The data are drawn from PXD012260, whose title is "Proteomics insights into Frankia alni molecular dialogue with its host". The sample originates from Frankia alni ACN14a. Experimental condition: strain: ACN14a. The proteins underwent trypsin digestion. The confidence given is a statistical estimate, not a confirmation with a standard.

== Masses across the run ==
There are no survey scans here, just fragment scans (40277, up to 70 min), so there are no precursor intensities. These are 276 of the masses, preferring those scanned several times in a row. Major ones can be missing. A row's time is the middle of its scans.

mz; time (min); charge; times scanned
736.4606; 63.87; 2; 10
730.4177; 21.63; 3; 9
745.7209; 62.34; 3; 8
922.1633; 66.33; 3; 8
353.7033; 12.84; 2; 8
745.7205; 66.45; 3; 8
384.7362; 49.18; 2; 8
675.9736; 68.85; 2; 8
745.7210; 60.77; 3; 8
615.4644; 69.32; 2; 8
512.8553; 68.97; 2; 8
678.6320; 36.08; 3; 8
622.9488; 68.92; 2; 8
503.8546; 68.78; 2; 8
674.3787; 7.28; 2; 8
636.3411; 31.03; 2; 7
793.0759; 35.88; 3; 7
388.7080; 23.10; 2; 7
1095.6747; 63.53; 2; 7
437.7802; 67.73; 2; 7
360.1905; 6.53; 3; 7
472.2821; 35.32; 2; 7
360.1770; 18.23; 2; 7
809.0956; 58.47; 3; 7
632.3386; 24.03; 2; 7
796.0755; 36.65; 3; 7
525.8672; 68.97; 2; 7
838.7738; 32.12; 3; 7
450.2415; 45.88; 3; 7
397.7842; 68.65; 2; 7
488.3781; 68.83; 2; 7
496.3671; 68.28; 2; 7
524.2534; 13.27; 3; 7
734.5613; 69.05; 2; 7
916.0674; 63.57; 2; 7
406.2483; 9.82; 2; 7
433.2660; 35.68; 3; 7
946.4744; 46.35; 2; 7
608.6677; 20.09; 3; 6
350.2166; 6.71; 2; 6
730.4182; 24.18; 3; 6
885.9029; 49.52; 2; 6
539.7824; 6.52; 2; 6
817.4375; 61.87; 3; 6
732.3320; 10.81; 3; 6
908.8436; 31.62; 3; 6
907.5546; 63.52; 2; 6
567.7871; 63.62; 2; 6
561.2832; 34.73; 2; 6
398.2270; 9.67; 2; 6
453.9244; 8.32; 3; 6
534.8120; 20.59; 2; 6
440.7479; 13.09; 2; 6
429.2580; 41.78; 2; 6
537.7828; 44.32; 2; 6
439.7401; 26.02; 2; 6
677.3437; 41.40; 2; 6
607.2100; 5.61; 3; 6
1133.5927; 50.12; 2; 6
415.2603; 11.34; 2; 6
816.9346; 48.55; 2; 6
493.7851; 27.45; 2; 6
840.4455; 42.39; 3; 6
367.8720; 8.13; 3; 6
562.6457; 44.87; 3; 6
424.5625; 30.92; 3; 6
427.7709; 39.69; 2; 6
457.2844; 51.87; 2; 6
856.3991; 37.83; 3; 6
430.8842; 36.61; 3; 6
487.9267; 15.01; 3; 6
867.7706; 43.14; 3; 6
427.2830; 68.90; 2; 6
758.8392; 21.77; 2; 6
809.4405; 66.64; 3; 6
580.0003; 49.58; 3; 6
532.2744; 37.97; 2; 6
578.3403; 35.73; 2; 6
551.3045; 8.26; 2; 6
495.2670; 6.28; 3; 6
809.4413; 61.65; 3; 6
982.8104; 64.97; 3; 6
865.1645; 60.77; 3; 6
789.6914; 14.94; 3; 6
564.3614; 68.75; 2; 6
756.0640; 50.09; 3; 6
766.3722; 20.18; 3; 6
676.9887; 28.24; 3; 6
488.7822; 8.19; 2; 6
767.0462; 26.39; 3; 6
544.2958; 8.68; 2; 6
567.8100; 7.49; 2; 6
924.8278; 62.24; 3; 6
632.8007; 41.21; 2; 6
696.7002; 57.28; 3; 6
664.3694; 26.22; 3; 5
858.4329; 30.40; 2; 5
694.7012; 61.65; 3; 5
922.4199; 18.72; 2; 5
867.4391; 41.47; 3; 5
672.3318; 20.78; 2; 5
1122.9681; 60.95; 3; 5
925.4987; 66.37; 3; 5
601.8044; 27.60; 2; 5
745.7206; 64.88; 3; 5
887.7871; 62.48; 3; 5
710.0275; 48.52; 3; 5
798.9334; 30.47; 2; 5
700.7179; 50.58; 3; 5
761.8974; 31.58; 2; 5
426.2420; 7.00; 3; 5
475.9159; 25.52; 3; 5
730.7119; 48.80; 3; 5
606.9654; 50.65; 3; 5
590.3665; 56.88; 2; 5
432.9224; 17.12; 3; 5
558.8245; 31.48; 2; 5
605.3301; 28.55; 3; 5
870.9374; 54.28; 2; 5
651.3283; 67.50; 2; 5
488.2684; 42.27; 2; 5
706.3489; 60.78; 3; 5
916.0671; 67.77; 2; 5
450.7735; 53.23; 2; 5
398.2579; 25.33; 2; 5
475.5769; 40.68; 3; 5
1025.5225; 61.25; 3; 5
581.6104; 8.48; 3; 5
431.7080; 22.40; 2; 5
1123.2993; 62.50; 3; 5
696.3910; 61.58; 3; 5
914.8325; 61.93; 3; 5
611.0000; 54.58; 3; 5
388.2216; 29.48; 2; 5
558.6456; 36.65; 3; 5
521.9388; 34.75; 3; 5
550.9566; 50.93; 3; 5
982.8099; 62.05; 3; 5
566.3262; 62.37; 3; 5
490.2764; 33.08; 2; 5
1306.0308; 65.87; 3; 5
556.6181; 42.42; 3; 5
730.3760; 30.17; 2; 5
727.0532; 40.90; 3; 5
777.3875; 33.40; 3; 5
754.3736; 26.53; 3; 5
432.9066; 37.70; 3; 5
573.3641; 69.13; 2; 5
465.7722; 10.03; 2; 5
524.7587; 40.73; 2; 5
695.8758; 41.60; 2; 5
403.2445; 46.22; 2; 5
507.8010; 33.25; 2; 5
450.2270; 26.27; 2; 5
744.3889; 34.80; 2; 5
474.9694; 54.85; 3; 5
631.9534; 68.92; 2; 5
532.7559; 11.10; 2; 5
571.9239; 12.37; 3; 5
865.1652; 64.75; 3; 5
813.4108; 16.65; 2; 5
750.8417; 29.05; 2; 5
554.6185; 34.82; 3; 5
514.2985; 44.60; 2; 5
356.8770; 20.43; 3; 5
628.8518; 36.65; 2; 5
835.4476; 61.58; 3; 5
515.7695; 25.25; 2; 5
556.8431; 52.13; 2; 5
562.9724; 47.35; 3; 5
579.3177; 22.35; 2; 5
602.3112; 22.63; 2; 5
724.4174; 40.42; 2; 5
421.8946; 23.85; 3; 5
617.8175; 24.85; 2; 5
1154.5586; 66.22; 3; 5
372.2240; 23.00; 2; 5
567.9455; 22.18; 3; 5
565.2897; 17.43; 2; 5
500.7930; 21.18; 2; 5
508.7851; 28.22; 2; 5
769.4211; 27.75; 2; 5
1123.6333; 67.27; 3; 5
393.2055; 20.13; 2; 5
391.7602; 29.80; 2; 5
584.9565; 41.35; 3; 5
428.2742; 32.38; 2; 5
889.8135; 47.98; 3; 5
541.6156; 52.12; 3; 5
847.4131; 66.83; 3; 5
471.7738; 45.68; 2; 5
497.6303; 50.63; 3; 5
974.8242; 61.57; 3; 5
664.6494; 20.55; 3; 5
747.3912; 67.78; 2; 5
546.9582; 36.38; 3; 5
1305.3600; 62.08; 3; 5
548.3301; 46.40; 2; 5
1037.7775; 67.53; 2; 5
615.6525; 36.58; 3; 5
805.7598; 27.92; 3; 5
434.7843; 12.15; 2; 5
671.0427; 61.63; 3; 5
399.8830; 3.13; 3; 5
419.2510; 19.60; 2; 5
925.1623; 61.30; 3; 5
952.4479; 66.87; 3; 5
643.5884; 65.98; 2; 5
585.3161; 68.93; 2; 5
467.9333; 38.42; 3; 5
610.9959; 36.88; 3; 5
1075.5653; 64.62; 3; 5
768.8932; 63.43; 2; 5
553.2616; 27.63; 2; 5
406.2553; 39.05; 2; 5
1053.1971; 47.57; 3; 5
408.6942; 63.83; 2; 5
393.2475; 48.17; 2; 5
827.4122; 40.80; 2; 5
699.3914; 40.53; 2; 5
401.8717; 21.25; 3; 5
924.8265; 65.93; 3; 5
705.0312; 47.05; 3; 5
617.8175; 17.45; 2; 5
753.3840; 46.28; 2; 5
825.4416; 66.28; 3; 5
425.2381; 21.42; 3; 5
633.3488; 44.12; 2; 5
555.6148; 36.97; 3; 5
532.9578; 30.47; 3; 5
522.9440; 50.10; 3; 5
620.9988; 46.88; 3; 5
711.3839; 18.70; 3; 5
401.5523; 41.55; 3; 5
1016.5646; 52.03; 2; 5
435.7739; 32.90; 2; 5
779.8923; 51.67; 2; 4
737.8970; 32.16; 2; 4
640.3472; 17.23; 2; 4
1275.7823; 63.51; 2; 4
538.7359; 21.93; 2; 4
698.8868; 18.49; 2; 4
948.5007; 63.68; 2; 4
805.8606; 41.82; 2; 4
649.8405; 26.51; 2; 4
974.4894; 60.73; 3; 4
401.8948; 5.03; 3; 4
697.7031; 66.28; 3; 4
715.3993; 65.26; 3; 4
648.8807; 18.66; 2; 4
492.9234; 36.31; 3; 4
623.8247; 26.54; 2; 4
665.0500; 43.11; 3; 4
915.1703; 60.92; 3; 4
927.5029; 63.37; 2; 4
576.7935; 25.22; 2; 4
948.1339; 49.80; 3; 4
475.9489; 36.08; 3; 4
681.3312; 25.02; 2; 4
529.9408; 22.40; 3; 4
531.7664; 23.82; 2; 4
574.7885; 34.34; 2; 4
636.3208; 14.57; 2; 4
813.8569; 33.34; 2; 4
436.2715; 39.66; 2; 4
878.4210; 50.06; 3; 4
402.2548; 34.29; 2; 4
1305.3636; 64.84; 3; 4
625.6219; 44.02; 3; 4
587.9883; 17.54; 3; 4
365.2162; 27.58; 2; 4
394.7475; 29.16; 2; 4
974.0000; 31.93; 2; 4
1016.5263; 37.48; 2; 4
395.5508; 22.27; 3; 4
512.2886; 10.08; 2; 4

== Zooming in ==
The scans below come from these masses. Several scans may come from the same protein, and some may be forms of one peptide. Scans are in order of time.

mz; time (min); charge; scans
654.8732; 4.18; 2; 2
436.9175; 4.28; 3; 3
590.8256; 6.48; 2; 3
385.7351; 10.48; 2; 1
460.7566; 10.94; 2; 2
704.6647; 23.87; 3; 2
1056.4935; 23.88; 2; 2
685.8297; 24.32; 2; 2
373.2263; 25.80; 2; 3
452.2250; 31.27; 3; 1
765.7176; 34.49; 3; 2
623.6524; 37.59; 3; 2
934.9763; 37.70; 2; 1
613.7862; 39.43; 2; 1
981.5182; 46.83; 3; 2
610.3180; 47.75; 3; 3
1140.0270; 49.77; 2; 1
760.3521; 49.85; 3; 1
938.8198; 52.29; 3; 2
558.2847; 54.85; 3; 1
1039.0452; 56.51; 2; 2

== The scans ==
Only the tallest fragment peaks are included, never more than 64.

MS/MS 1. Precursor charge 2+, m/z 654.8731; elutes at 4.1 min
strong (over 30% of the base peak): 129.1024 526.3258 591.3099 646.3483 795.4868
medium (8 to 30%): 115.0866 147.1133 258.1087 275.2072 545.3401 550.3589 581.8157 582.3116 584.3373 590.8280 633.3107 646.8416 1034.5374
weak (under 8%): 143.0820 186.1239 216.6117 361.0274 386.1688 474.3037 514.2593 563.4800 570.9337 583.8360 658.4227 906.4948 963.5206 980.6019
Top candidate: AADAGKHLAAGAKK (prob. 99%)
From: Glyceraldehyde-3-phosphate dehydrogenase A (gapA, Q0RH05)
Ion assignments: 115.0866 is a2, 129.1024 is y1-H2O, 143.0820 is b2, 147.1133 is y1, 186.1239 is int GK, 258.1087 is b3, 275.2072 is y2, 386.1688 is b5, 474.3037 is y5, 514.2593 is b6, 526.3258 is y11^2, 545.3401 is y6, 581.8157 is b13^2, 583.8360 is y12^2, 584.3373 is y12^2 isotope, 633.3107 is b7-H2O, 646.3483 is p-NH3^2, 658.4227 is y7, 795.4868 is y8, 906.4948 is b10, 980.6019 is y10, 1034.5374 is b12

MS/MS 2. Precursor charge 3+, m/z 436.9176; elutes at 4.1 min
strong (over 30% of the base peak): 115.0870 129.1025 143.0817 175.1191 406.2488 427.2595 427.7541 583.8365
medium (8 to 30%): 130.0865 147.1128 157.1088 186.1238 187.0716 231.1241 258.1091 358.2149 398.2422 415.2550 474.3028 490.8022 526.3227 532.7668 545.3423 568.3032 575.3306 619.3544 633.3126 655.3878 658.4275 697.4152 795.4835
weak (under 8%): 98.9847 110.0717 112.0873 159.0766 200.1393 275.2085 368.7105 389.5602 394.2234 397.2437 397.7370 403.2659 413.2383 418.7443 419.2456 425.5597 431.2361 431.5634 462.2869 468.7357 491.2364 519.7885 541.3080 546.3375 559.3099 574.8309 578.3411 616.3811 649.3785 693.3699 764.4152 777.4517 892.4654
Same neutral mass as scan 1, at another charge and at about the same time. The peaks in common include scan 1's y1, y2, y5, y6, y7, y8, y11^2 and y12^2.
Top candidate: AADAGKHLAAGAKK (prob. 99%)
From: Glyceraldehyde-3-phosphate dehydrogenase A (gapA, Q0RH05)
Ion assignments: 110.0717 is imm(H), 115.0870 is a2, 129.1025 is y1-H2O, 130.0865 is y1-NH3, 143.0817 is b2, 147.1128 is y1, 159.0766 is int AD-CO, 186.1238 is int GK, 187.0716 is int AD, 200.1393 is int AK, 258.1091 is b3, 275.2085 is y2, 389.5602 is y12^3, 398.2422 is y8^2, 403.2659 is y4, 413.2383 is y13^3, 431.2361 is p-NH3^3, 462.2869 is y9^2, 474.3028 is y5, 490.8022 is y10^2, 526.3227 is y11^2, 545.3423 is y6, 574.8309 is y12-H2O^2, 575.3306 is y12-NH3^2, 583.8365 is y12^2, 619.3544 is y13^2, 633.3126 is b7-H2O, 658.4275 is y7, 764.4152 is b8, 795.4835 is y8

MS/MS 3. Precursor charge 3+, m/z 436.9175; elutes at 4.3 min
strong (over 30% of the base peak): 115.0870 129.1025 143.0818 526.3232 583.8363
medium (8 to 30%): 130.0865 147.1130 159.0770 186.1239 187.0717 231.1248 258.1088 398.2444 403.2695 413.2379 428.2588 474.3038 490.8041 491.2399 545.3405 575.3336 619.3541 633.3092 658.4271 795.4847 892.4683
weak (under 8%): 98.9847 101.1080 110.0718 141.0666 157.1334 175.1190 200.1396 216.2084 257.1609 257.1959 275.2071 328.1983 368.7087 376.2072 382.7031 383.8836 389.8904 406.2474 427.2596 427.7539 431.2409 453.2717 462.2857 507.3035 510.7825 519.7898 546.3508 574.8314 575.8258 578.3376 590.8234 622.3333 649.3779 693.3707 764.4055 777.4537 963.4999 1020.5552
Same precursor as scan 2 and at about the same time. The peaks in common include that scan's y7, y8, y8^2, y10^2, y11^2, y12^2, y13^2 and y13^3.
Top candidate: AADAGKHLAAGAKK (prob. 99%)
From: Glyceraldehyde-3-phosphate dehydrogenase A (gapA, Q0RH05)
Ion assignments: 101.1080 is imm(K), 110.0718 is imm(H), 115.0870 is a2, 129.1025 is y1-H2O, 130.0865 is y1-NH3, 143.0818 is b2, 147.1130 is y1, 159.0770 is int AD-CO, 186.1239 is int GK, 187.0717 is int AD, 200.1396 is int AK, 257.1609 is int AGK, 257.1959 is y2-H2O, 258.1088 is b3, 275.2071 is y2, 328.1983 is int AGAK, 382.7031 is b8^2, 398.2444 is y8^2, 403.2695 is y4, 413.2379 is y13^3, 431.2409 is p-NH3^3, 474.3038 is y5, 490.8041 is y10^2, 526.3232 is y11^2, 545.3405 is y6, 574.8314 is y12-H2O^2, 575.3336 is y12-H2O^2 isotope, 583.8363 is y12^2, 619.3541 is y13^2, 633.3092 is b7-H2O, 658.4271 is y7, 764.4055 is b8, 795.4847 is y8, 963.4999 is b11

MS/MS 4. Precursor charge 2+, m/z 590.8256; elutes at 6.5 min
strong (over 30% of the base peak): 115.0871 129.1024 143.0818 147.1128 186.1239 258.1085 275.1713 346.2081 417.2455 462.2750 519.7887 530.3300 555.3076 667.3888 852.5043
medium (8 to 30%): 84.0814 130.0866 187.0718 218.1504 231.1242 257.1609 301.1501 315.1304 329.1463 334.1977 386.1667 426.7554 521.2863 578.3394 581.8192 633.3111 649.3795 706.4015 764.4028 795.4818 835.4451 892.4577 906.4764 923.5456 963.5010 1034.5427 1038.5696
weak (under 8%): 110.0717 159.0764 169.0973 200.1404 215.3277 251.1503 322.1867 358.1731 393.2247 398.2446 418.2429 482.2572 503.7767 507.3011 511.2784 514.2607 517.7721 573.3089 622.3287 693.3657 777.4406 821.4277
Relative to scan 3, this peptide measures about 128.09 Da lighter. The peaks in common include scan 3's b2, b3, b8, b11 and y1. Moved by the same mass: scan 3's y4 to 275.1713 (y3 here), y5 to 346.2081 (y4 here), y6 to 417.2455 (y5 here), y7 to 530.3300 (y6 here), y8 to 667.3888 (y7 here).
Top candidate: AADAGKHLAAGAK (prob. 99%)
From: Glyceraldehyde-3-phosphate dehydrogenase A (gapA, Q0RH05)
Ion assignments: 84.0814 is imm(K-NH3), 110.0717 is imm(H), 115.0871 is a2, 129.1024 is y1-H2O, 130.0866 is y1-NH3, 143.0818 is b2, 147.1128 is y1, 159.0764 is int AD-CO, 186.1239 is int GK, 187.0718 is int AD, 200.1404 is y2-H2O, 218.1504 is y2, 251.1503 is int HL, 257.1609 is y3-H2O, 258.1085 is b3, 275.1713 is y3, 301.1501 is a4, 315.1304 is int ADAG, 322.1867 is int HLA, 329.1463 is b4, 334.1977 is y7^2, 346.2081 is y4, 358.1731 is a5, 386.1667 is b5, 393.2247 is int HLAA, 398.2446 is y8^2, 417.2455 is y5, 418.2429 is y9-NH3^2, 426.7554 is y9^2, 462.2750 is y10^2, 482.2572 is b11^2, 511.2784 is y11-NH3^2, 514.2607 is b6, 517.7721 is b12^2, 519.7887 is y11^2, 530.3300 is y6, 555.3076 is y12^2, 581.8192 is p-H2O^2, 633.3111 is b7-H2O, 667.3888 is y7, 764.4028 is b8, 795.4818 is y8, 835.4451 is b9, 852.5043 is y9, 906.4764 is b10, 923.5456 is y10, 963.5010 is b11, 1034.5427 is b12, 1038.5696 is y11

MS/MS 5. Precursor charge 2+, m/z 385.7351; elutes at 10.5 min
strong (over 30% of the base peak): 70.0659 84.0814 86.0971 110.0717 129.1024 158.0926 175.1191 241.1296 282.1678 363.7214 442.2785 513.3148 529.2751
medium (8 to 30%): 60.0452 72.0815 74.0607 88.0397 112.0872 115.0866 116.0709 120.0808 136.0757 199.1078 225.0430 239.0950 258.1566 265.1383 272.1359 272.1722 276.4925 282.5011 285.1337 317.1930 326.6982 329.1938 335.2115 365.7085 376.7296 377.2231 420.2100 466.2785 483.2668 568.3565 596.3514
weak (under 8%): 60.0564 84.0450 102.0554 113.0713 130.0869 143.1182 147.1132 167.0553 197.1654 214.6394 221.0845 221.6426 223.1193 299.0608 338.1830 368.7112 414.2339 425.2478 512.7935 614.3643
Top candidate: TRAPGLR (prob. 99%)
From: Short-chain dehydrogenase/reductase (FRAAL3422, Q0RK92)
Ion assignments: 70.0659 is imm(P), 74.0607 is a1, 86.0971 is imm(L/I), 112.0872 is imm(R-NH3), 158.0926 is y1-NH3, 175.1191 is y1, 221.6426 is y4^2, 241.1296 is b2-NH3, 258.1566 is b2, 326.6982 is y6-NH3^2, 329.1938 is b3, 335.2115 is y6^2, 376.7296 is p-H2O^2, 377.2231 is p-NH3^2, 425.2478 is y4-NH3, 442.2785 is y4, 483.2668 is b5, 513.3148 is y5, 568.3565 is a6, 596.3514 is b6

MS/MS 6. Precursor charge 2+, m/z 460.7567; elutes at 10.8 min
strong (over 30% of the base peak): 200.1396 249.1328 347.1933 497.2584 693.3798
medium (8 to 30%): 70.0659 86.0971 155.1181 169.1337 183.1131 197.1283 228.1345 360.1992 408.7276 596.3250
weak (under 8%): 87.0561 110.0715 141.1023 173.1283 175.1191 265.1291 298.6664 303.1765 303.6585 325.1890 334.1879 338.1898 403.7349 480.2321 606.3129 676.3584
Top candidate: NLPVHGQR (prob. 99%)
From: Small ribosomal subunit protein uS13 (rpsM, Q0RRP6)
Ion assignments: 70.0659 is imm(P), 86.0971 is imm(L/I), 87.0561 is a1, 110.0715 is imm(H), 169.1337 is int PV-CO, 175.1191 is y1, 197.1283 is int PV, 200.1396 is a2, 228.1345 is b2, 249.1328 is y4^2, 298.6664 is y5^2, 303.1765 is y2, 325.1890 is b3, 334.1879 is int PVH, 347.1933 is y6^2, 360.1992 is y3, 403.7349 is y7^2, 480.2321 is y4-NH3, 497.2584 is y4, 596.3250 is y5, 676.3584 is y6-NH3, 693.3798 is y6

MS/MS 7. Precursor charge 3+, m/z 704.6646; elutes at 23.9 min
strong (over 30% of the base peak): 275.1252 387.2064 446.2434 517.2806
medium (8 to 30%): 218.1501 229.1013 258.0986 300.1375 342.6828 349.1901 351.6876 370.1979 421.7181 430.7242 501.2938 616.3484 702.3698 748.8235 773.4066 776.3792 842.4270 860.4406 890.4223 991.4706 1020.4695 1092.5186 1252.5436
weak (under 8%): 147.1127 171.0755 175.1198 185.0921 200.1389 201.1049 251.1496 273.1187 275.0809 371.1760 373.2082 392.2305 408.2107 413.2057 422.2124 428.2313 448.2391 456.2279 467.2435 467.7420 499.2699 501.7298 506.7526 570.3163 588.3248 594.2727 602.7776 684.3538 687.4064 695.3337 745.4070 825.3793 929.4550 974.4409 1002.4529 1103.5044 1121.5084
Top candidate: HHILSNASC[+57.0215]TTNC[+57.0215]VAPMAK (prob. 99%)
From: Glyceraldehyde-3-phosphate dehydrogenase A (gapA, Q0RH05)
Ion assignments: 147.1127 is y1, 200.1389 is y2-H2O, 201.1049 is int PM-CO, 218.1501 is y2, 229.1013 is int PM, 251.1496 is b4^2, 273.1187 is int SNA, 275.0809 is int NC[+57.0215], 275.1252 is b2, 300.1375 is int APM, 342.6828 is b6-H2O^2, 349.1901 is y3, 351.6876 is b6^2, 370.1979 is b3-H2O, 371.1760 is int APMA, 387.2064 is b7^2, 421.7181 is b8-H2O^2, 422.2124 is b8-NH3^2, 428.2313 is y4-H2O, 430.7242 is b8^2, 446.2434 is y4, 501.2938 is b4, 501.7298 is b9-H2O^2, 517.2806 is y5, 570.3163 is b5-H2O, 588.3248 is b5, 602.7776 is b11-H2O^2, 616.3484 is y6, 684.3538 is b6-H2O, 702.3698 is b6, 745.4070 is a7, 748.8235 is b13^2, 773.4066 is b7, 776.3792 is y7, 842.4270 is b8-H2O, 860.4406 is b8, 890.4223 is y8, 974.4409 is y9-NH3, 991.4706 is y9, 1002.4529 is b9-H2O, 1020.4695 is b9, 1092.5186 is y10, 1103.5044 is b10-H2O, 1121.5084 is b10, 1252.5436 is y11

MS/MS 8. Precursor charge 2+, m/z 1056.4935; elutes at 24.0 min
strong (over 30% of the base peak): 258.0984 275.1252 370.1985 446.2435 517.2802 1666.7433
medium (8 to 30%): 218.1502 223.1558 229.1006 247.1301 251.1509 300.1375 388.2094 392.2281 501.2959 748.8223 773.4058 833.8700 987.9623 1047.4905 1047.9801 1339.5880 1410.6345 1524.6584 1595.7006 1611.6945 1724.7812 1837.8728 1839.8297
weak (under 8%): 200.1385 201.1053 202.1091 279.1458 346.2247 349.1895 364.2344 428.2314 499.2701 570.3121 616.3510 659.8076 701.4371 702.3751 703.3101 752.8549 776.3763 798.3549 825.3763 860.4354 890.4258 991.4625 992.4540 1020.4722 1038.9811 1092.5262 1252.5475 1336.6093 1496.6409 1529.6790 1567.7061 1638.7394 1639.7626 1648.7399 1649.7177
The same neutral mass as scan 7, at another charge and at about the same time. Recurring here: scan 7's y4, y5, y6, y7, y8, y9, y10 and y11.
Top candidate: HHILSNASC[+57.0215]TTNC[+57.0215]VAPMAK (prob. 99%)
From: Glyceraldehyde-3-phosphate dehydrogenase A (gapA, Q0RH05)
Ion assignments: 200.1385 is y2-H2O, 201.1053 is int PM-CO, 218.1502 is y2, 223.1558 is int HI-CO, 229.1006 is int PM, 247.1301 is a2, 251.1509 is int HI, 275.1252 is b2, 300.1375 is int APM, 349.1895 is y3, 364.2344 is int HIL, 370.1985 is b3-H2O, 388.2094 is b3, 428.2314 is y4-H2O, 446.2435 is y4, 501.2959 is b4, 517.2802 is y5, 570.3121 is b5-H2O, 616.3510 is y6, 659.8076 is b12-H2O^2, 702.3751 is b6, 748.8223 is b13^2, 773.4058 is b7, 776.3763 is y7, 798.3549 is b14^2, 833.8700 is b15^2, 860.4354 is b8, 890.4258 is y8, 987.9623 is y18^2, 991.4625 is y9, 1020.4722 is b9, 1047.4905 is p-H2O^2, 1047.9801 is p-NH3^2, 1092.5262 is y10, 1252.5475 is y11, 1336.6093 is b12, 1339.5880 is y12, 1410.6345 is y13, 1496.6409 is b13, 1524.6584 is y14, 1567.7061 is a14, 1595.7006 is b14, 1611.6945 is y15, 1638.7394 is a15, 1648.7399 is b15-H2O, 1649.7177 is b15-NH3, 1666.7433 is b15, 1724.7812 is y16, 1837.8728 is y17

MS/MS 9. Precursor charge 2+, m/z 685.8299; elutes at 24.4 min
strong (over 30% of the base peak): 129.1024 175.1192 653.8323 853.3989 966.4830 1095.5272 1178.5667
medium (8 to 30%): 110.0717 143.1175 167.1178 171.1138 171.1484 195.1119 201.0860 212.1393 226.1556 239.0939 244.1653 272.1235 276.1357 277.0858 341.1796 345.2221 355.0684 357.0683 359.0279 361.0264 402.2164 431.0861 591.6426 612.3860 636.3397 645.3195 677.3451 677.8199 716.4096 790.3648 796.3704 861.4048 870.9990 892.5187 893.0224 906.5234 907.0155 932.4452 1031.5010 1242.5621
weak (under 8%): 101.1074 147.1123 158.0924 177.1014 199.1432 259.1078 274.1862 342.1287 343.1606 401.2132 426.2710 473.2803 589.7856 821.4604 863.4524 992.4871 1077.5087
Top candidate: KM[+15.9949]EIGC[+57.0215]YQGLR (prob. 99%)
From: Small ribosomal subunit protein uS13 (rpsM, Q0RRP6)
Ion assignments: 101.1074 is a1, 158.0924 is y1-NH3, 175.1192 is y1, 212.1393 is b2-CH4SO, 259.1078 is b2-NH3, 276.1357 is b2, 341.1796 is b3-CH4SO, 345.2221 is y3, 473.2803 is y4, 636.3397 is y5, 653.8323 is p-CH4SO^2, 796.3704 is y6, 853.3989 is y7, 966.4830 is y8, 1077.5087 is y9-H2O, 1095.5272 is y9, 1178.5667 is y10-CH4SO, 1242.5621 is y10

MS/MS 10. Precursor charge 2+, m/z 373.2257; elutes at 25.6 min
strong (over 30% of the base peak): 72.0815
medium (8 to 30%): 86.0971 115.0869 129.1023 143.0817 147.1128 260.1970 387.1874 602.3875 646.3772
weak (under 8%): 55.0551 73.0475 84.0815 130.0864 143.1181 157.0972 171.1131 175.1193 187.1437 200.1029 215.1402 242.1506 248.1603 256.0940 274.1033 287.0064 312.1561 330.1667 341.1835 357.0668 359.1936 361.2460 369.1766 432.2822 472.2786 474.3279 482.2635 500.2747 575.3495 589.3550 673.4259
Top candidate: VGDTLIK (prob. 99%)
From: Glyceraldehyde-3-phosphate dehydrogenase A (gapA, Q0RH05)
Ion assignments: 72.0815 is imm(V), 84.0815 is imm(K-NH3), 86.0971 is imm(L/I), 129.1023 is a2, 130.0864 is y1-NH3, 147.1128 is y1, 157.0972 is b2, 187.1437 is int TL-CO, 215.1402 is int TL, 256.0940 is int GDT-H2O, 260.1970 is y2, 274.1033 is int GDT, 312.1561 is int DTL-H2O, 330.1667 is int DTL, 387.1874 is int GDTL, 474.3279 is y4, 589.3550 is y5, 646.3772 is y6

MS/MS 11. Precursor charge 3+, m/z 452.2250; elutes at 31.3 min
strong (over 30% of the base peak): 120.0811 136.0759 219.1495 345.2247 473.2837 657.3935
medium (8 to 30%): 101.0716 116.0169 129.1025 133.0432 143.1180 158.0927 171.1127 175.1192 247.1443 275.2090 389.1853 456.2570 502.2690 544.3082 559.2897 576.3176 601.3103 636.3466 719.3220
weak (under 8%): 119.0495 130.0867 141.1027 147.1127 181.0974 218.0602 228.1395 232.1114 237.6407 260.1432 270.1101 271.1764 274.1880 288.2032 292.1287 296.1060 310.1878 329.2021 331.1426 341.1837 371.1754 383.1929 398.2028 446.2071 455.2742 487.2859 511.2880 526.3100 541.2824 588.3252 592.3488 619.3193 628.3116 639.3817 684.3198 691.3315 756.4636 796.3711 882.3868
Relative to scan 9, the neutral mass is about 15.99 Da lighter. Recurring here: scan 9's y1, y3, y4, y5 and y6. Moved by the same mass: scan 9's b2 to 260.1432.
Top candidate: KMEIGC[+57.0215]YQGLR (prob. 99%)
From: Small ribosomal subunit protein uS13 (rpsM, Q0RRP6)
Ion assignments: 101.0716 is imm(Q), 133.0432 is imm(C(cam)), 136.0759 is imm(Y), 143.1180 is int IG-CO, 158.0927 is y1-NH3, 171.1127 is int IG, 175.1192 is y1, 218.0602 is int GC[+57.0215], 260.1432 is b2, 271.1764 is y2-NH3, 288.2032 is y2, 292.1287 is int YQ, 331.1426 is int IGC[+57.0215], 345.2247 is y3, 371.1754 is b3-H2O, 389.1853 is b3, 455.2742 is y4-H2O, 456.2570 is y4-NH3, 473.2837 is y4, 502.2690 is b4, 541.2824 is b5-H2O, 559.2897 is b5, 619.3193 is y5-NH3, 636.3466 is y5, 691.3315 is a6, 719.3220 is b6, 796.3711 is y6, 882.3868 is b7

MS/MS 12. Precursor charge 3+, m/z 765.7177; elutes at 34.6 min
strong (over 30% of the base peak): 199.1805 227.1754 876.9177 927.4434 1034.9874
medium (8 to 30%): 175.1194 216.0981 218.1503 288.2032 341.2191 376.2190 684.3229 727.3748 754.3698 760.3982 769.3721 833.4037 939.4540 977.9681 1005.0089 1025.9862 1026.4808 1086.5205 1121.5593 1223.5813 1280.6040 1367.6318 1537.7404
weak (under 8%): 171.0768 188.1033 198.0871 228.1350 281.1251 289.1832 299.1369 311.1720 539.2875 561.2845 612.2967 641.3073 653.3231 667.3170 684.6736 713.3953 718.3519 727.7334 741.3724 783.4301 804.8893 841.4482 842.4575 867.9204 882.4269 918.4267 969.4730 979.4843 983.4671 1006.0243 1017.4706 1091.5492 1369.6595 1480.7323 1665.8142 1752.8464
Top candidate: IINTTSGAGLSGHFGQTNYSAAK (prob. 99%)
From: Short-chain dehydrogenase/reductase (FRAAL3422, Q0RK92)
Ion assignments: 188.1033 is int NT-CO, 198.0871 is int NT-H2O, 199.1805 is a2, 216.0981 is int NT, 218.1503 is y2, 227.1754 is b2, 228.1350 is int IN, 289.1832 is y3, 341.2191 is b3, 376.2190 is y4, 539.2875 is y5, 612.2967 is y11^2, 653.3231 is y6, 684.3229 is y13^2, 741.3724 is b8-NH3, 754.3698 is y7, 769.3721 is y15^2, 804.8893 is y16^2, 833.4037 is y17^2, 867.9204 is y18-H2O^2, 876.9177 is y18^2, 882.4269 is y8, 918.4267 is y19-H2O^2, 927.4434 is y19^2, 939.4540 is y9, 977.9681 is y20^2, 1025.9862 is y21-H2O^2, 1026.4808 is y21-NH3^2, 1034.9874 is y21^2, 1086.5205 is y10, 1223.5813 is y11, 1280.6040 is y12, 1367.6318 is y13, 1480.7323 is y14, 1537.7404 is y15, 1665.8142 is y17, 1752.8464 is y18

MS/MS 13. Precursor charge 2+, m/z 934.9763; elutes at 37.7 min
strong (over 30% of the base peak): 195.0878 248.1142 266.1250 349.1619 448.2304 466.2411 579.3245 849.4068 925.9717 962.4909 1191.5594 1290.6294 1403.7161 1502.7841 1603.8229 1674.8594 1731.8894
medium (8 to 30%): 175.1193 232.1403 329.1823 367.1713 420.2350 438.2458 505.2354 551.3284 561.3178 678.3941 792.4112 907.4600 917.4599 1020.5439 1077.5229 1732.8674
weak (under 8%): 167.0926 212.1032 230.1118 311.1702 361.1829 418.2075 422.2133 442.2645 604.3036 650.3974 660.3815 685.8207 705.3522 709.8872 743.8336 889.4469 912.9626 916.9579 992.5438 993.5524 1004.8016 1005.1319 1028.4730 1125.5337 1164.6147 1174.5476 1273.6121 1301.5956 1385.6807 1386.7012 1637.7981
Top candidate: HGATVIVNDLGSTVSGEGR (prob. 99%)
From: Short-chain dehydrogenase/reductase (FRAAL3422, Q0RK92)
Ion assignments: 167.0926 is a2, 175.1193 is y1, 195.0878 is b2, 212.1032 is int GAT-H2O, 230.1118 is int GAT, 232.1403 is y2, 248.1142 is b3-H2O, 266.1250 is b3, 329.1823 is int GATV, 349.1619 is b4-H2O, 361.1829 is y3, 367.1713 is b4, 418.2075 is y4, 438.2458 is a5, 448.2304 is b5-H2O, 466.2411 is b5, 505.2354 is y5, 551.3284 is a6, 561.3178 is b6-H2O, 579.3245 is b6, 604.3036 is y6, 650.3974 is a7, 660.3815 is b7-H2O, 678.3941 is b7, 705.3522 is y7, 849.4068 is y9, 889.4469 is b9-H2O, 907.4600 is b9, 925.9717 is p-H2O^2, 962.4909 is y10, 1020.5439 is b10, 1077.5229 is y11, 1191.5594 is y12, 1273.6121 is y13-NH3, 1290.6294 is y13, 1403.7161 is y14, 1502.7841 is y15, 1603.8229 is y16, 1674.8594 is y17, 1731.8894 is y18

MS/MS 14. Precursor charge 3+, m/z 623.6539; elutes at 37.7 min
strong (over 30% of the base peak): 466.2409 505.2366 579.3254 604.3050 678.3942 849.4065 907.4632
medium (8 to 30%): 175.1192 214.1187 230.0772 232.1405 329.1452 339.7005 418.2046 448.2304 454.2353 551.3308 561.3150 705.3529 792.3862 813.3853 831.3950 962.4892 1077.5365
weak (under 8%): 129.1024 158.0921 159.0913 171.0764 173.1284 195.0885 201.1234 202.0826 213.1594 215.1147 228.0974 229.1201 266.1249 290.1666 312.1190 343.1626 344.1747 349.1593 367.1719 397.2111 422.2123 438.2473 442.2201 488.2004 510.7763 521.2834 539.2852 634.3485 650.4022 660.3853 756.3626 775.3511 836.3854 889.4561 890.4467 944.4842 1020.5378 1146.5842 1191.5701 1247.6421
The same neutral mass as scan 13, at another charge and at about the same time. The peaks in common include that scan's y2, y4, y5, y6, y7, y9, y10 and y12.
Top candidate: HGATVIVNDLGSTVSGEGR (prob. 99%)
From: Short-chain dehydrogenase/reductase (FRAAL3422, Q0RK92)
Ion assignments: 158.0921 is y1-NH3, 173.1284 is int TV-CO, 175.1192 is y1, 195.0885 is b2, 201.1234 is int TV, 202.0826 is int ND-CO, 213.1594 is int VI, 214.1187 is int VN, 215.1147 is y2-NH3, 229.1201 is int DL, 230.0772 is int ND, 232.1405 is y2, 266.1249 is b3, 290.1666 is b6^2, 329.1452 is int VND, 339.7005 is b7^2, 343.1626 is int NDL, 344.1747 is y7-H2O^2, 349.1593 is b4-H2O, 367.1719 is b4, 418.2046 is y4, 438.2473 is a5, 448.2304 is b5-H2O, 454.2353 is b9^2, 466.2409 is b5, 505.2366 is y5, 510.7763 is b10^2, 539.2852 is b11^2, 551.3308 is a6, 561.3150 is b6-H2O, 579.3254 is b6, 604.3050 is y6, 650.4022 is a7, 660.3853 is b7-H2O, 678.3942 is b7, 705.3529 is y7, 775.3511 is y8-NH3, 792.3862 is y8, 831.3950 is y9-H2O, 849.4065 is y9, 889.4561 is b9-H2O, 907.4632 is b9, 944.4842 is y10-H2O, 962.4892 is y10, 1146.5842 is b12-H2O, 1191.5701 is y12, 1247.6421 is b13-H2O

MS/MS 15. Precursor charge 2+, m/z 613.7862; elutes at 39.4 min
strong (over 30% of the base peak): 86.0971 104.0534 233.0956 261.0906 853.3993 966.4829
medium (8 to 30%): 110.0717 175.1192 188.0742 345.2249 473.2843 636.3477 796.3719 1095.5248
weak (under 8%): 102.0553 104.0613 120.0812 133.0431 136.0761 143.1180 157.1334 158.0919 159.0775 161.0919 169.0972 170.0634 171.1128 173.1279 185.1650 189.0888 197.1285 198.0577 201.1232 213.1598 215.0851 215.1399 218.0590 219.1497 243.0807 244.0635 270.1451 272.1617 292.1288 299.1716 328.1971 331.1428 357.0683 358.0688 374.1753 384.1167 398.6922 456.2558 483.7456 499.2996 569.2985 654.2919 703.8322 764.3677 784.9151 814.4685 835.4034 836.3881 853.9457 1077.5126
Relative to scan 11, this peptide measures about 128.10 Da lighter. Shared peaks include scan 11's y1, y3, y4, y5 and y6. Moved by the same mass: scan 11's b3 to 261.0906 (b2 here), b4 to 374.1753 (b3 here).
Top candidate: MEIGC[+57.0215]YQGLR (prob. 99%)
From: Small ribosomal subunit protein uS13 (rpsM, Q0RRP6)
Ion assignments: 86.0971 is imm(L/I), 102.0553 is imm(E), 104.0534 is imm(M), 133.0431 is imm(C(cam)), 136.0761 is imm(Y), 143.1180 is int IG-CO, 158.0919 is y1-NH3, 171.1128 is int IG, 175.1192 is y1, 218.0590 is int GC[+57.0215], 233.0956 is a2, 243.0807 is b2-H2O, 261.0906 is b2, 292.1288 is int YQ, 299.1716 is int QGL, 328.1971 is y3-NH3, 331.1428 is int IGC[+57.0215], 345.2249 is y3, 374.1753 is b3, 398.6922 is y6^2, 456.2558 is y4-NH3, 473.2843 is y4, 483.7456 is y8^2, 636.3477 is y5, 796.3719 is y6, 853.3993 is y7, 966.4829 is y8, 1077.5126 is y9-H2O, 1095.5248 is y9

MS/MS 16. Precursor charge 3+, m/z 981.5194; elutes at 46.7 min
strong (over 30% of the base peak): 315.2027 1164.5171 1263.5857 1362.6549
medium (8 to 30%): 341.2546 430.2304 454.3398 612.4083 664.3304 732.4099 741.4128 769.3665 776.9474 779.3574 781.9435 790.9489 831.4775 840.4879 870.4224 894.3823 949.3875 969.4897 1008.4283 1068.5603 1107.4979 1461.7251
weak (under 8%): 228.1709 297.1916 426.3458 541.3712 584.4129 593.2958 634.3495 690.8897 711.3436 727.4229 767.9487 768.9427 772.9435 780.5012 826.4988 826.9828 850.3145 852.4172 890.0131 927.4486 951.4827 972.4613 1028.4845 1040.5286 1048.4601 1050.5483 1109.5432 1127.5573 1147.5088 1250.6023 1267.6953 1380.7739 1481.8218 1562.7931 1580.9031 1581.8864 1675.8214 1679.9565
Top candidate: KVIISAPAKDEDLTVVVGVNDDAYDPAK (prob. 99%)
From: Glyceraldehyde-3-phosphate dehydrogenase A (gapA, Q0RH05)
Ion assignments: 228.1709 is b2, 297.1916 is y3-H2O, 315.2027 is y3, 341.2546 is b3, 426.3458 is a4, 430.2304 is y4, 454.3398 is b4, 541.3712 is b5, 584.4129 is a6, 593.2958 is y5, 612.4083 is b6, 634.3495 is b12^2, 664.3304 is y6, 690.8897 is b13^2, 732.4099 is b14-H2O^2, 741.4128 is b14^2, 779.3574 is y7, 780.5012 is b8, 781.9435 is b15-H2O^2, 790.9489 is b15^2, 831.4775 is b16-H2O^2, 840.4879 is b16^2, 890.0131 is b17^2, 894.3823 is y8, 1008.4283 is y9, 1107.4979 is y10, 1164.5171 is y11, 1263.5857 is y12, 1267.6953 is b12, 1362.6549 is y13, 1380.7739 is b13, 1461.7251 is y14, 1481.8218 is b14, 1580.9031 is b15, 1679.9565 is b16

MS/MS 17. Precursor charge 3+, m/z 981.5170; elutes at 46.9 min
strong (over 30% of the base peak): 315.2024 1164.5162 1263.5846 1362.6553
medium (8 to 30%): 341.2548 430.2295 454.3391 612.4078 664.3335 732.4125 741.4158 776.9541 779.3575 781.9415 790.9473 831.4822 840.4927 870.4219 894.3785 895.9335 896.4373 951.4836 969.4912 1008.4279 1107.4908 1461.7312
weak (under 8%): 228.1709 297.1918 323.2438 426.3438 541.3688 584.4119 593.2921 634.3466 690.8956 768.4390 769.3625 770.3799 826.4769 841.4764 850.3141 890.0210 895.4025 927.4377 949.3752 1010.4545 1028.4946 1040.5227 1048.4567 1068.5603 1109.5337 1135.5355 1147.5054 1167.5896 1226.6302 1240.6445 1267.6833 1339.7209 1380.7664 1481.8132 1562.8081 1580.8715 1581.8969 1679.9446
The same precursor as scan 16 and at about the same time. The peaks in common include that scan's y7, y8, y9, y10, y11, y12, y13 and y14.
Top candidate: KVIISAPAKDEDLTVVVGVNDDAYDPAK (prob. 99%)
From: Glyceraldehyde-3-phosphate dehydrogenase A (gapA, Q0RH05)
Ion assignments: 228.1709 is b2, 297.1918 is y3-H2O, 315.2024 is y3, 323.2438 is b3-H2O, 341.2548 is b3, 426.3438 is a4, 430.2295 is y4, 454.3391 is b4, 541.3688 is b5, 584.4119 is a6, 593.2921 is y5, 612.4078 is b6, 634.3466 is b12^2, 664.3335 is y6, 690.8956 is b13^2, 732.4125 is b14-H2O^2, 741.4158 is b14^2, 779.3575 is y7, 781.9415 is b15-H2O^2, 790.9473 is b15^2, 831.4822 is b16-H2O^2, 840.4927 is b16^2, 890.0210 is b17^2, 894.3785 is y8, 895.9335 is y17^2, 896.4373 is y17^2 isotope, 1008.4279 is y9, 1107.4908 is y10, 1147.5054 is y11-NH3, 1164.5162 is y11, 1263.5846 is y12, 1267.6833 is b12, 1362.6553 is y13, 1380.7664 is b13, 1461.7312 is y14, 1481.8132 is b14, 1580.8715 is b15, 1679.9446 is b16

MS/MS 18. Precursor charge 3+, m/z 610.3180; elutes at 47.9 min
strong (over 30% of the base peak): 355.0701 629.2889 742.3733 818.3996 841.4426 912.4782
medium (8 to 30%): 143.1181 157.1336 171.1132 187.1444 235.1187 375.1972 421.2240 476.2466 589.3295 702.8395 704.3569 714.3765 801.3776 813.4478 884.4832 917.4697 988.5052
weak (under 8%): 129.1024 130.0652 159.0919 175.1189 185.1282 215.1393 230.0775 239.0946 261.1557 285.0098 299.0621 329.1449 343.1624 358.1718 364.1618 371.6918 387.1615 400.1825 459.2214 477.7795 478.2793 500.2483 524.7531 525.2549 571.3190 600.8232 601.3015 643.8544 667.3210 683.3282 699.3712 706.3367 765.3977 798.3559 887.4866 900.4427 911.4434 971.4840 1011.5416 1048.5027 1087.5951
Top candidate: RDDLEIVAVNDLTNNK (prob. 99%)
From: Glyceraldehyde-3-phosphate dehydrogenase A (gapA, Q0RH05)
Ion assignments: 129.1024 is y1-H2O, 143.1181 is int VA-CO, 171.1132 is int VA, 187.1444 is int LT-CO, 215.1393 is int LT, 230.0775 is int ND, 261.1557 is y2, 329.1449 is int VND, 343.1624 is int NDL, 358.1718 is y3-NH3, 371.6918 is b6^2, 375.1972 is y3, 387.1615 is b3, 400.1825 is int AVND, 421.2240 is b7^2, 459.2214 is y4-NH3, 476.2466 is y4, 500.2483 is b4, 571.3190 is y5-H2O, 589.3295 is y5, 629.2889 is b5, 704.3569 is y6, 714.3765 is a6, 742.3733 is b6, 801.3776 is y7-NH3, 813.4478 is a7, 818.3996 is y7, 841.4426 is b7, 884.4832 is a8, 900.4427 is y8-NH3, 912.4782 is b8, 917.4697 is y8, 971.4840 is y9-NH3, 988.5052 is y9, 1011.5416 is b9

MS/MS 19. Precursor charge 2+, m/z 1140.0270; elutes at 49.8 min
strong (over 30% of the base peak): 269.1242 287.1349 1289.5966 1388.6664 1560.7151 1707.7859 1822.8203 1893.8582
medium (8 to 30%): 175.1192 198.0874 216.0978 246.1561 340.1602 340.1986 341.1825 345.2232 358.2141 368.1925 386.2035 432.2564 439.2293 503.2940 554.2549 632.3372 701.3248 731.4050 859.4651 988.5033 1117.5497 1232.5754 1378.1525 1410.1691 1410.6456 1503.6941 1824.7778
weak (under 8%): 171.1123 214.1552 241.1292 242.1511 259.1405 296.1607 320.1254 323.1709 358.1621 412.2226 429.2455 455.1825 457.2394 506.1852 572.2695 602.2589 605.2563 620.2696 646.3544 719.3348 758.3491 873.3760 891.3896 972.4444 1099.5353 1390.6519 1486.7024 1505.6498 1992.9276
Top candidate: GGTAVADFGDVGDEEQVEASVAR (prob. 99%)
From: Short-chain dehydrogenase/reductase (FRAAL3422, Q0RK92)
Ion assignments: 171.1123 is int AV, 175.1192 is y1, 198.0874 is b3-H2O, 216.0978 is b3, 242.1511 is int AVA, 246.1561 is y2, 259.1405 is a4, 269.1242 is b4-H2O, 287.1349 is b4, 320.1254 is int DFG, 345.2232 is y3, 368.1925 is b5-H2O, 386.2035 is b5, 429.2455 is a6, 432.2564 is y4, 439.2293 is b6-H2O, 457.2394 is b6, 503.2940 is y5, 554.2549 is b7-H2O, 572.2695 is b7, 632.3372 is y6, 701.3248 is b8-H2O, 719.3348 is b8, 731.4050 is y7, 758.3491 is b9-H2O, 859.4651 is y8, 873.3760 is b10-H2O, 891.3896 is b10, 972.4444 is b11-H2O, 988.5033 is y9, 1099.5353 is y10-H2O, 1117.5497 is y10, 1232.5754 is y11, 1289.5966 is y12, 1388.6664 is y13, 1503.6941 is y14, 1560.7151 is y15, 1707.7859 is y16, 1822.8203 is y17, 1893.8582 is y18, 1992.9276 is y19

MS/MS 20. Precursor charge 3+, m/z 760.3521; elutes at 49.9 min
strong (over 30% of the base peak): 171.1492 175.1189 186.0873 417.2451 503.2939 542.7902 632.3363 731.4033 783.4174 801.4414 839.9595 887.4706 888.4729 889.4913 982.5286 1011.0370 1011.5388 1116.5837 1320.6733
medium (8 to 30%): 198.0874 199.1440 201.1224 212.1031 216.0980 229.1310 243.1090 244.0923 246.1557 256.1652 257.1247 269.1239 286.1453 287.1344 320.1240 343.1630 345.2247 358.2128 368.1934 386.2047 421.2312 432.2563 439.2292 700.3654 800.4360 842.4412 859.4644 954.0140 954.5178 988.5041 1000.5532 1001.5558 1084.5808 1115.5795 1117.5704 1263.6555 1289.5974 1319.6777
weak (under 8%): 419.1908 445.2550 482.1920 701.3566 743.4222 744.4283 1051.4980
Same neutral mass as scan 19, at another charge and at about the same time. The peaks in common include that scan's y3, y4, y5, y6, y7, y8, y9 and y12.
Top candidate: GGTAVADFGDVGDEEQVEASVAR (prob. 99%)
From: Short-chain dehydrogenase/reductase (FRAAL3422, Q0RK92)
Ion assignments: 175.1189 is y1, 198.0874 is b3-H2O, 216.0980 is b3, 229.1310 is y2-NH3, 246.1557 is y2, 269.1239 is b4-H2O, 287.1344 is b4, 320.1240 is int DFG, 345.2247 is y3, 368.1934 is b5-H2O, 386.2047 is b5, 419.1908 is int FGDV, 421.2312 is y8-H2O^2, 432.2563 is y4, 439.2292 is b6-H2O, 503.2939 is y5, 632.3363 is y6, 731.4033 is y7, 842.4412 is y8-NH3, 859.4644 is y8, 988.5041 is y9, 1289.5974 is y12
Probably mixed in: AGGAGGEVLPVVADVREPADLER (3+), giving 186.0873 is b3, 257.1247 is b4, 417.2451 is y3, 700.3654 is y6, 1084.5808 is y9

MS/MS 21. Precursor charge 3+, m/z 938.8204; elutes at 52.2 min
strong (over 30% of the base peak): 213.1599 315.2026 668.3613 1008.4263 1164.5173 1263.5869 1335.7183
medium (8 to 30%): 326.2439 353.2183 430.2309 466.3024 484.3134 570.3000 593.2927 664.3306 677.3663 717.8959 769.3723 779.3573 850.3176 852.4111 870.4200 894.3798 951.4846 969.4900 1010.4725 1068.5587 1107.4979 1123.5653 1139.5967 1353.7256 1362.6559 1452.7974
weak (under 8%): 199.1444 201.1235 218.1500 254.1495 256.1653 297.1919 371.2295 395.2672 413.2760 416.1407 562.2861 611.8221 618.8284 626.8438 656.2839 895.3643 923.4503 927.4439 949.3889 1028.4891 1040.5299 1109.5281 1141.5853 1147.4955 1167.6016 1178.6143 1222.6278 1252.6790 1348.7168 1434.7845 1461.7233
Compared with scan 17, the neutral mass is about 128.09 Da lighter. Shared peaks include that scan's y7, y8, y9, y10, y11, y12, y13 and y14. Shifted by that mass: that scan's b3 to 213.1599 (b2 here), b4 to 326.2439 (b3 here), b5 to 413.2760 (b4 here), b6 to 484.3134 (b5 here), b12 to 1139.5967 (b11 here).
Top candidate: VIISAPAKDEDLTVVVGVNDDAYDPAK (prob. 99%)
From: Glyceraldehyde-3-phosphate dehydrogenase A (gapA, Q0RH05)
Ion assignments: 199.1444 is int VV, 201.1235 is y2-NH3, 213.1599 is b2, 218.1500 is y2, 256.1653 is int VVG, 297.1919 is y3-H2O, 315.2026 is y3, 326.2439 is b3, 395.2672 is b4-H2O, 413.2760 is b4, 416.1407 is int NDDA, 430.2309 is y4, 466.3024 is b5-H2O, 484.3134 is b5, 570.3000 is b11^2, 593.2927 is y5, 626.8438 is b12^2, 664.3306 is y6, 668.3613 is b13-H2O^2, 677.3663 is b13^2, 717.8959 is b14-H2O^2, 779.3573 is y7, 894.3798 is y8, 1008.4263 is y9, 1107.4979 is y10, 1139.5967 is b11, 1147.4955 is y11-NH3, 1164.5173 is y11, 1252.6790 is b12, 1263.5869 is y12, 1335.7183 is b13-H2O, 1353.7256 is b13, 1362.6559 is y13, 1434.7845 is b14-H2O, 1452.7974 is b14, 1461.7233 is y14

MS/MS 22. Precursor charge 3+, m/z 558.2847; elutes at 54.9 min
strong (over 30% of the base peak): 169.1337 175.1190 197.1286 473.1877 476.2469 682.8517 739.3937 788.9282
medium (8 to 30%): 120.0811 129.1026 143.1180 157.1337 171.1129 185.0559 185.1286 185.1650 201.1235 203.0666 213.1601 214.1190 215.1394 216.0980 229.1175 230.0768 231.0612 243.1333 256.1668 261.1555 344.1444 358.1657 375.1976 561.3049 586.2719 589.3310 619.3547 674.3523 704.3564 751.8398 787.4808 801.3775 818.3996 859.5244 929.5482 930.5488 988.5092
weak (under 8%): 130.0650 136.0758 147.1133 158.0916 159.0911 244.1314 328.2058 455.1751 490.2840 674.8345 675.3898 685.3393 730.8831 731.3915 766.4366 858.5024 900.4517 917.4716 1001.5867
Against scan 18, the neutral mass is about 156.10 Da lighter. The peaks in common include scan 18's y2, y3, y4, y5, y6, y7, y8 and y9. Moved by the same mass: scan 18's b3 to 231.0612 (b2 here), b4 to 344.1444 (b3 here), b5 to 473.1877 (b4 here), b6 to 586.2719 (b5 here), b7 to 685.3393 (b6 here).
Top candidate: DDLEIVAVNDLTNNK (prob. 99%)
From: Glyceraldehyde-3-phosphate dehydrogenase A (gapA, Q0RH05)
Ion assignments: 129.1026 is y1-H2O, 147.1133 is y1, 203.0666 is a2, 231.0612 is b2, 244.1314 is y2-NH3, 261.1555 is y2, 344.1444 is b3, 375.1976 is y3, 455.1751 is b4-H2O, 473.1877 is b4, 476.2469 is y4, 586.2719 is b5, 589.3310 is y5, 685.3393 is b6, 704.3564 is y6, 801.3775 is y7-NH3, 818.3996 is y7, 917.4716 is y8, 988.5092 is y9

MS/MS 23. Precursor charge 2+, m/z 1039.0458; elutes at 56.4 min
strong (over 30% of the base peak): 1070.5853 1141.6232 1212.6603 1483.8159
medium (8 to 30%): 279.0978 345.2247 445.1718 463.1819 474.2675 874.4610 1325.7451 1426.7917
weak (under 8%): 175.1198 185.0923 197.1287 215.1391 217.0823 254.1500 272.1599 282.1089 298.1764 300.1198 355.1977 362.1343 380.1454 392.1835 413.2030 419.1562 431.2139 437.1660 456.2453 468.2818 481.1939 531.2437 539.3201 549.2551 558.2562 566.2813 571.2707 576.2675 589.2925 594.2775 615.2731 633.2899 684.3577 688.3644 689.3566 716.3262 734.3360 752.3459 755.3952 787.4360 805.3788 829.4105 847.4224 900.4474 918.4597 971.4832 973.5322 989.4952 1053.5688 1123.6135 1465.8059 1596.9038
Top candidate: YDTTLGTLAAPVSVVDEGIR (prob. 99%)
From: Glyceraldehyde-3-phosphate dehydrogenase A (gapA, Q0RH05)
Ion assignments: 175.1198 is y1, 197.1287 is int PV, 215.1391 is int TL, 217.0823 is int DT, 254.1500 is int TLG-H2O, 272.1599 is int TLG, 279.0978 is b2, 345.2247 is y3, 355.1977 is int APVS, 362.1343 is b3-H2O, 380.1454 is b3, 431.2139 is int DTTL, 463.1819 is b4-H2O, 474.2675 is y4, 481.1939 is b4, 566.2813 is a5, 576.2675 is b5-H2O, 589.2925 is y5, 594.2775 is b5, 633.2899 is b6-H2O, 688.3644 is y6, 734.3360 is b7-H2O, 752.3459 is b7, 787.4360 is y7, 847.4224 is b8-H2O, 874.4610 is y8, 918.4597 is b9-H2O, 973.5322 is y9, 989.4952 is b10-H2O, 1070.5853 is y10, 1123.6135 is y11-H2O, 1141.6232 is y11, 1212.6603 is y12, 1325.7451 is y13, 1426.7917 is y14, 1465.8059 is y15-H2O, 1483.8159 is y15, 1596.9038 is y16

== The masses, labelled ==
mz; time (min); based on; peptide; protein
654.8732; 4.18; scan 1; AADAGKHLAAGAKK; gapA
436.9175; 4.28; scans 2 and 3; AADAGKHLAAGAKK; gapA
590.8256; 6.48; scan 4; AADAGKHLAAGAK; gapA
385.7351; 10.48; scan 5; TRAPGLR; Short-chain dehydrogenase/reductase (Q0RK92)
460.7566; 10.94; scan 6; NLPVHGQR; rpsM
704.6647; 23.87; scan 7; HHILSNASC[+57.0215]TTNC[+57.0215]VAPMAK; gapA
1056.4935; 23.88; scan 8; HHILSNASC[+57.0215]TTNC[+57.0215]VAPMAK; gapA
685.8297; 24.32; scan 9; KM[+15.9949]EIGC[+57.0215]YQGLR; rpsM
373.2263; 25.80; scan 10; VGDTLIK; gapA
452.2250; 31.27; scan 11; KMEIGC[+57.0215]YQGLR; rpsM
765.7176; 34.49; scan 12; IINTTSGAGLSGHFGQTNYSAAK; Short-chain dehydrogenase/reductase (Q0RK92)
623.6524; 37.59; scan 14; HGATVIVNDLGSTVSGEGR; Short-chain dehydrogenase/reductase (Q0RK92)
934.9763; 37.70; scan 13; HGATVIVNDLGSTVSGEGR; Short-chain dehydrogenase/reductase (Q0RK92)
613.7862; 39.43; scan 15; MEIGC[+57.0215]YQGLR; rpsM
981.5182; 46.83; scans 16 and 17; KVIISAPAKDEDLTVVVGVNDDAYDPAK; gapA
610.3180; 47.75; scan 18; RDDLEIVAVNDLTNNK; gapA
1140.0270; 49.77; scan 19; GGTAVADFGDVGDEEQVEASVAR; Short-chain dehydrogenase/reductase (Q0RK92)
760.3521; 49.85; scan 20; GGTAVADFGDVGDEEQVEASVAR; Short-chain dehydrogenase/reductase (Q0RK92)
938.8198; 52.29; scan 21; VIISAPAKDEDLTVVVGVNDDAYDPAK; gapA
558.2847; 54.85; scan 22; DDLEIVAVNDLTNNK; gapA
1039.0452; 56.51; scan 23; YDTTLGTLAAPVSVVDEGIR; gapA

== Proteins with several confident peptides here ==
- Scans 1, 2, 3, 4, 7, 8, 10, 16, 17, 18, 21, 22 and 23: 9 peptides of Glyceraldehyde-3-phosphate dehydrogenase A (gapA, Q0RH05). These scans cover residues 26-41, 49-75 and 105-164 of its 335 residues.
- Scans 5, 12, 13, 14, 19 and 20: 4 peptides of Short-chain dehydrogenase/reductase (FRAAL3422, Q0RK92). These scans cover residues 30-48, 63-85, 154-176 and 299-305 of its 308 residues.
- Scans 6, 9, 11 and 15: 3 peptides of Small ribosomal subunit protein uS13 (rpsM, Q0RRP6). These scans cover residues 81-91 and 95-102 of its 126 residues.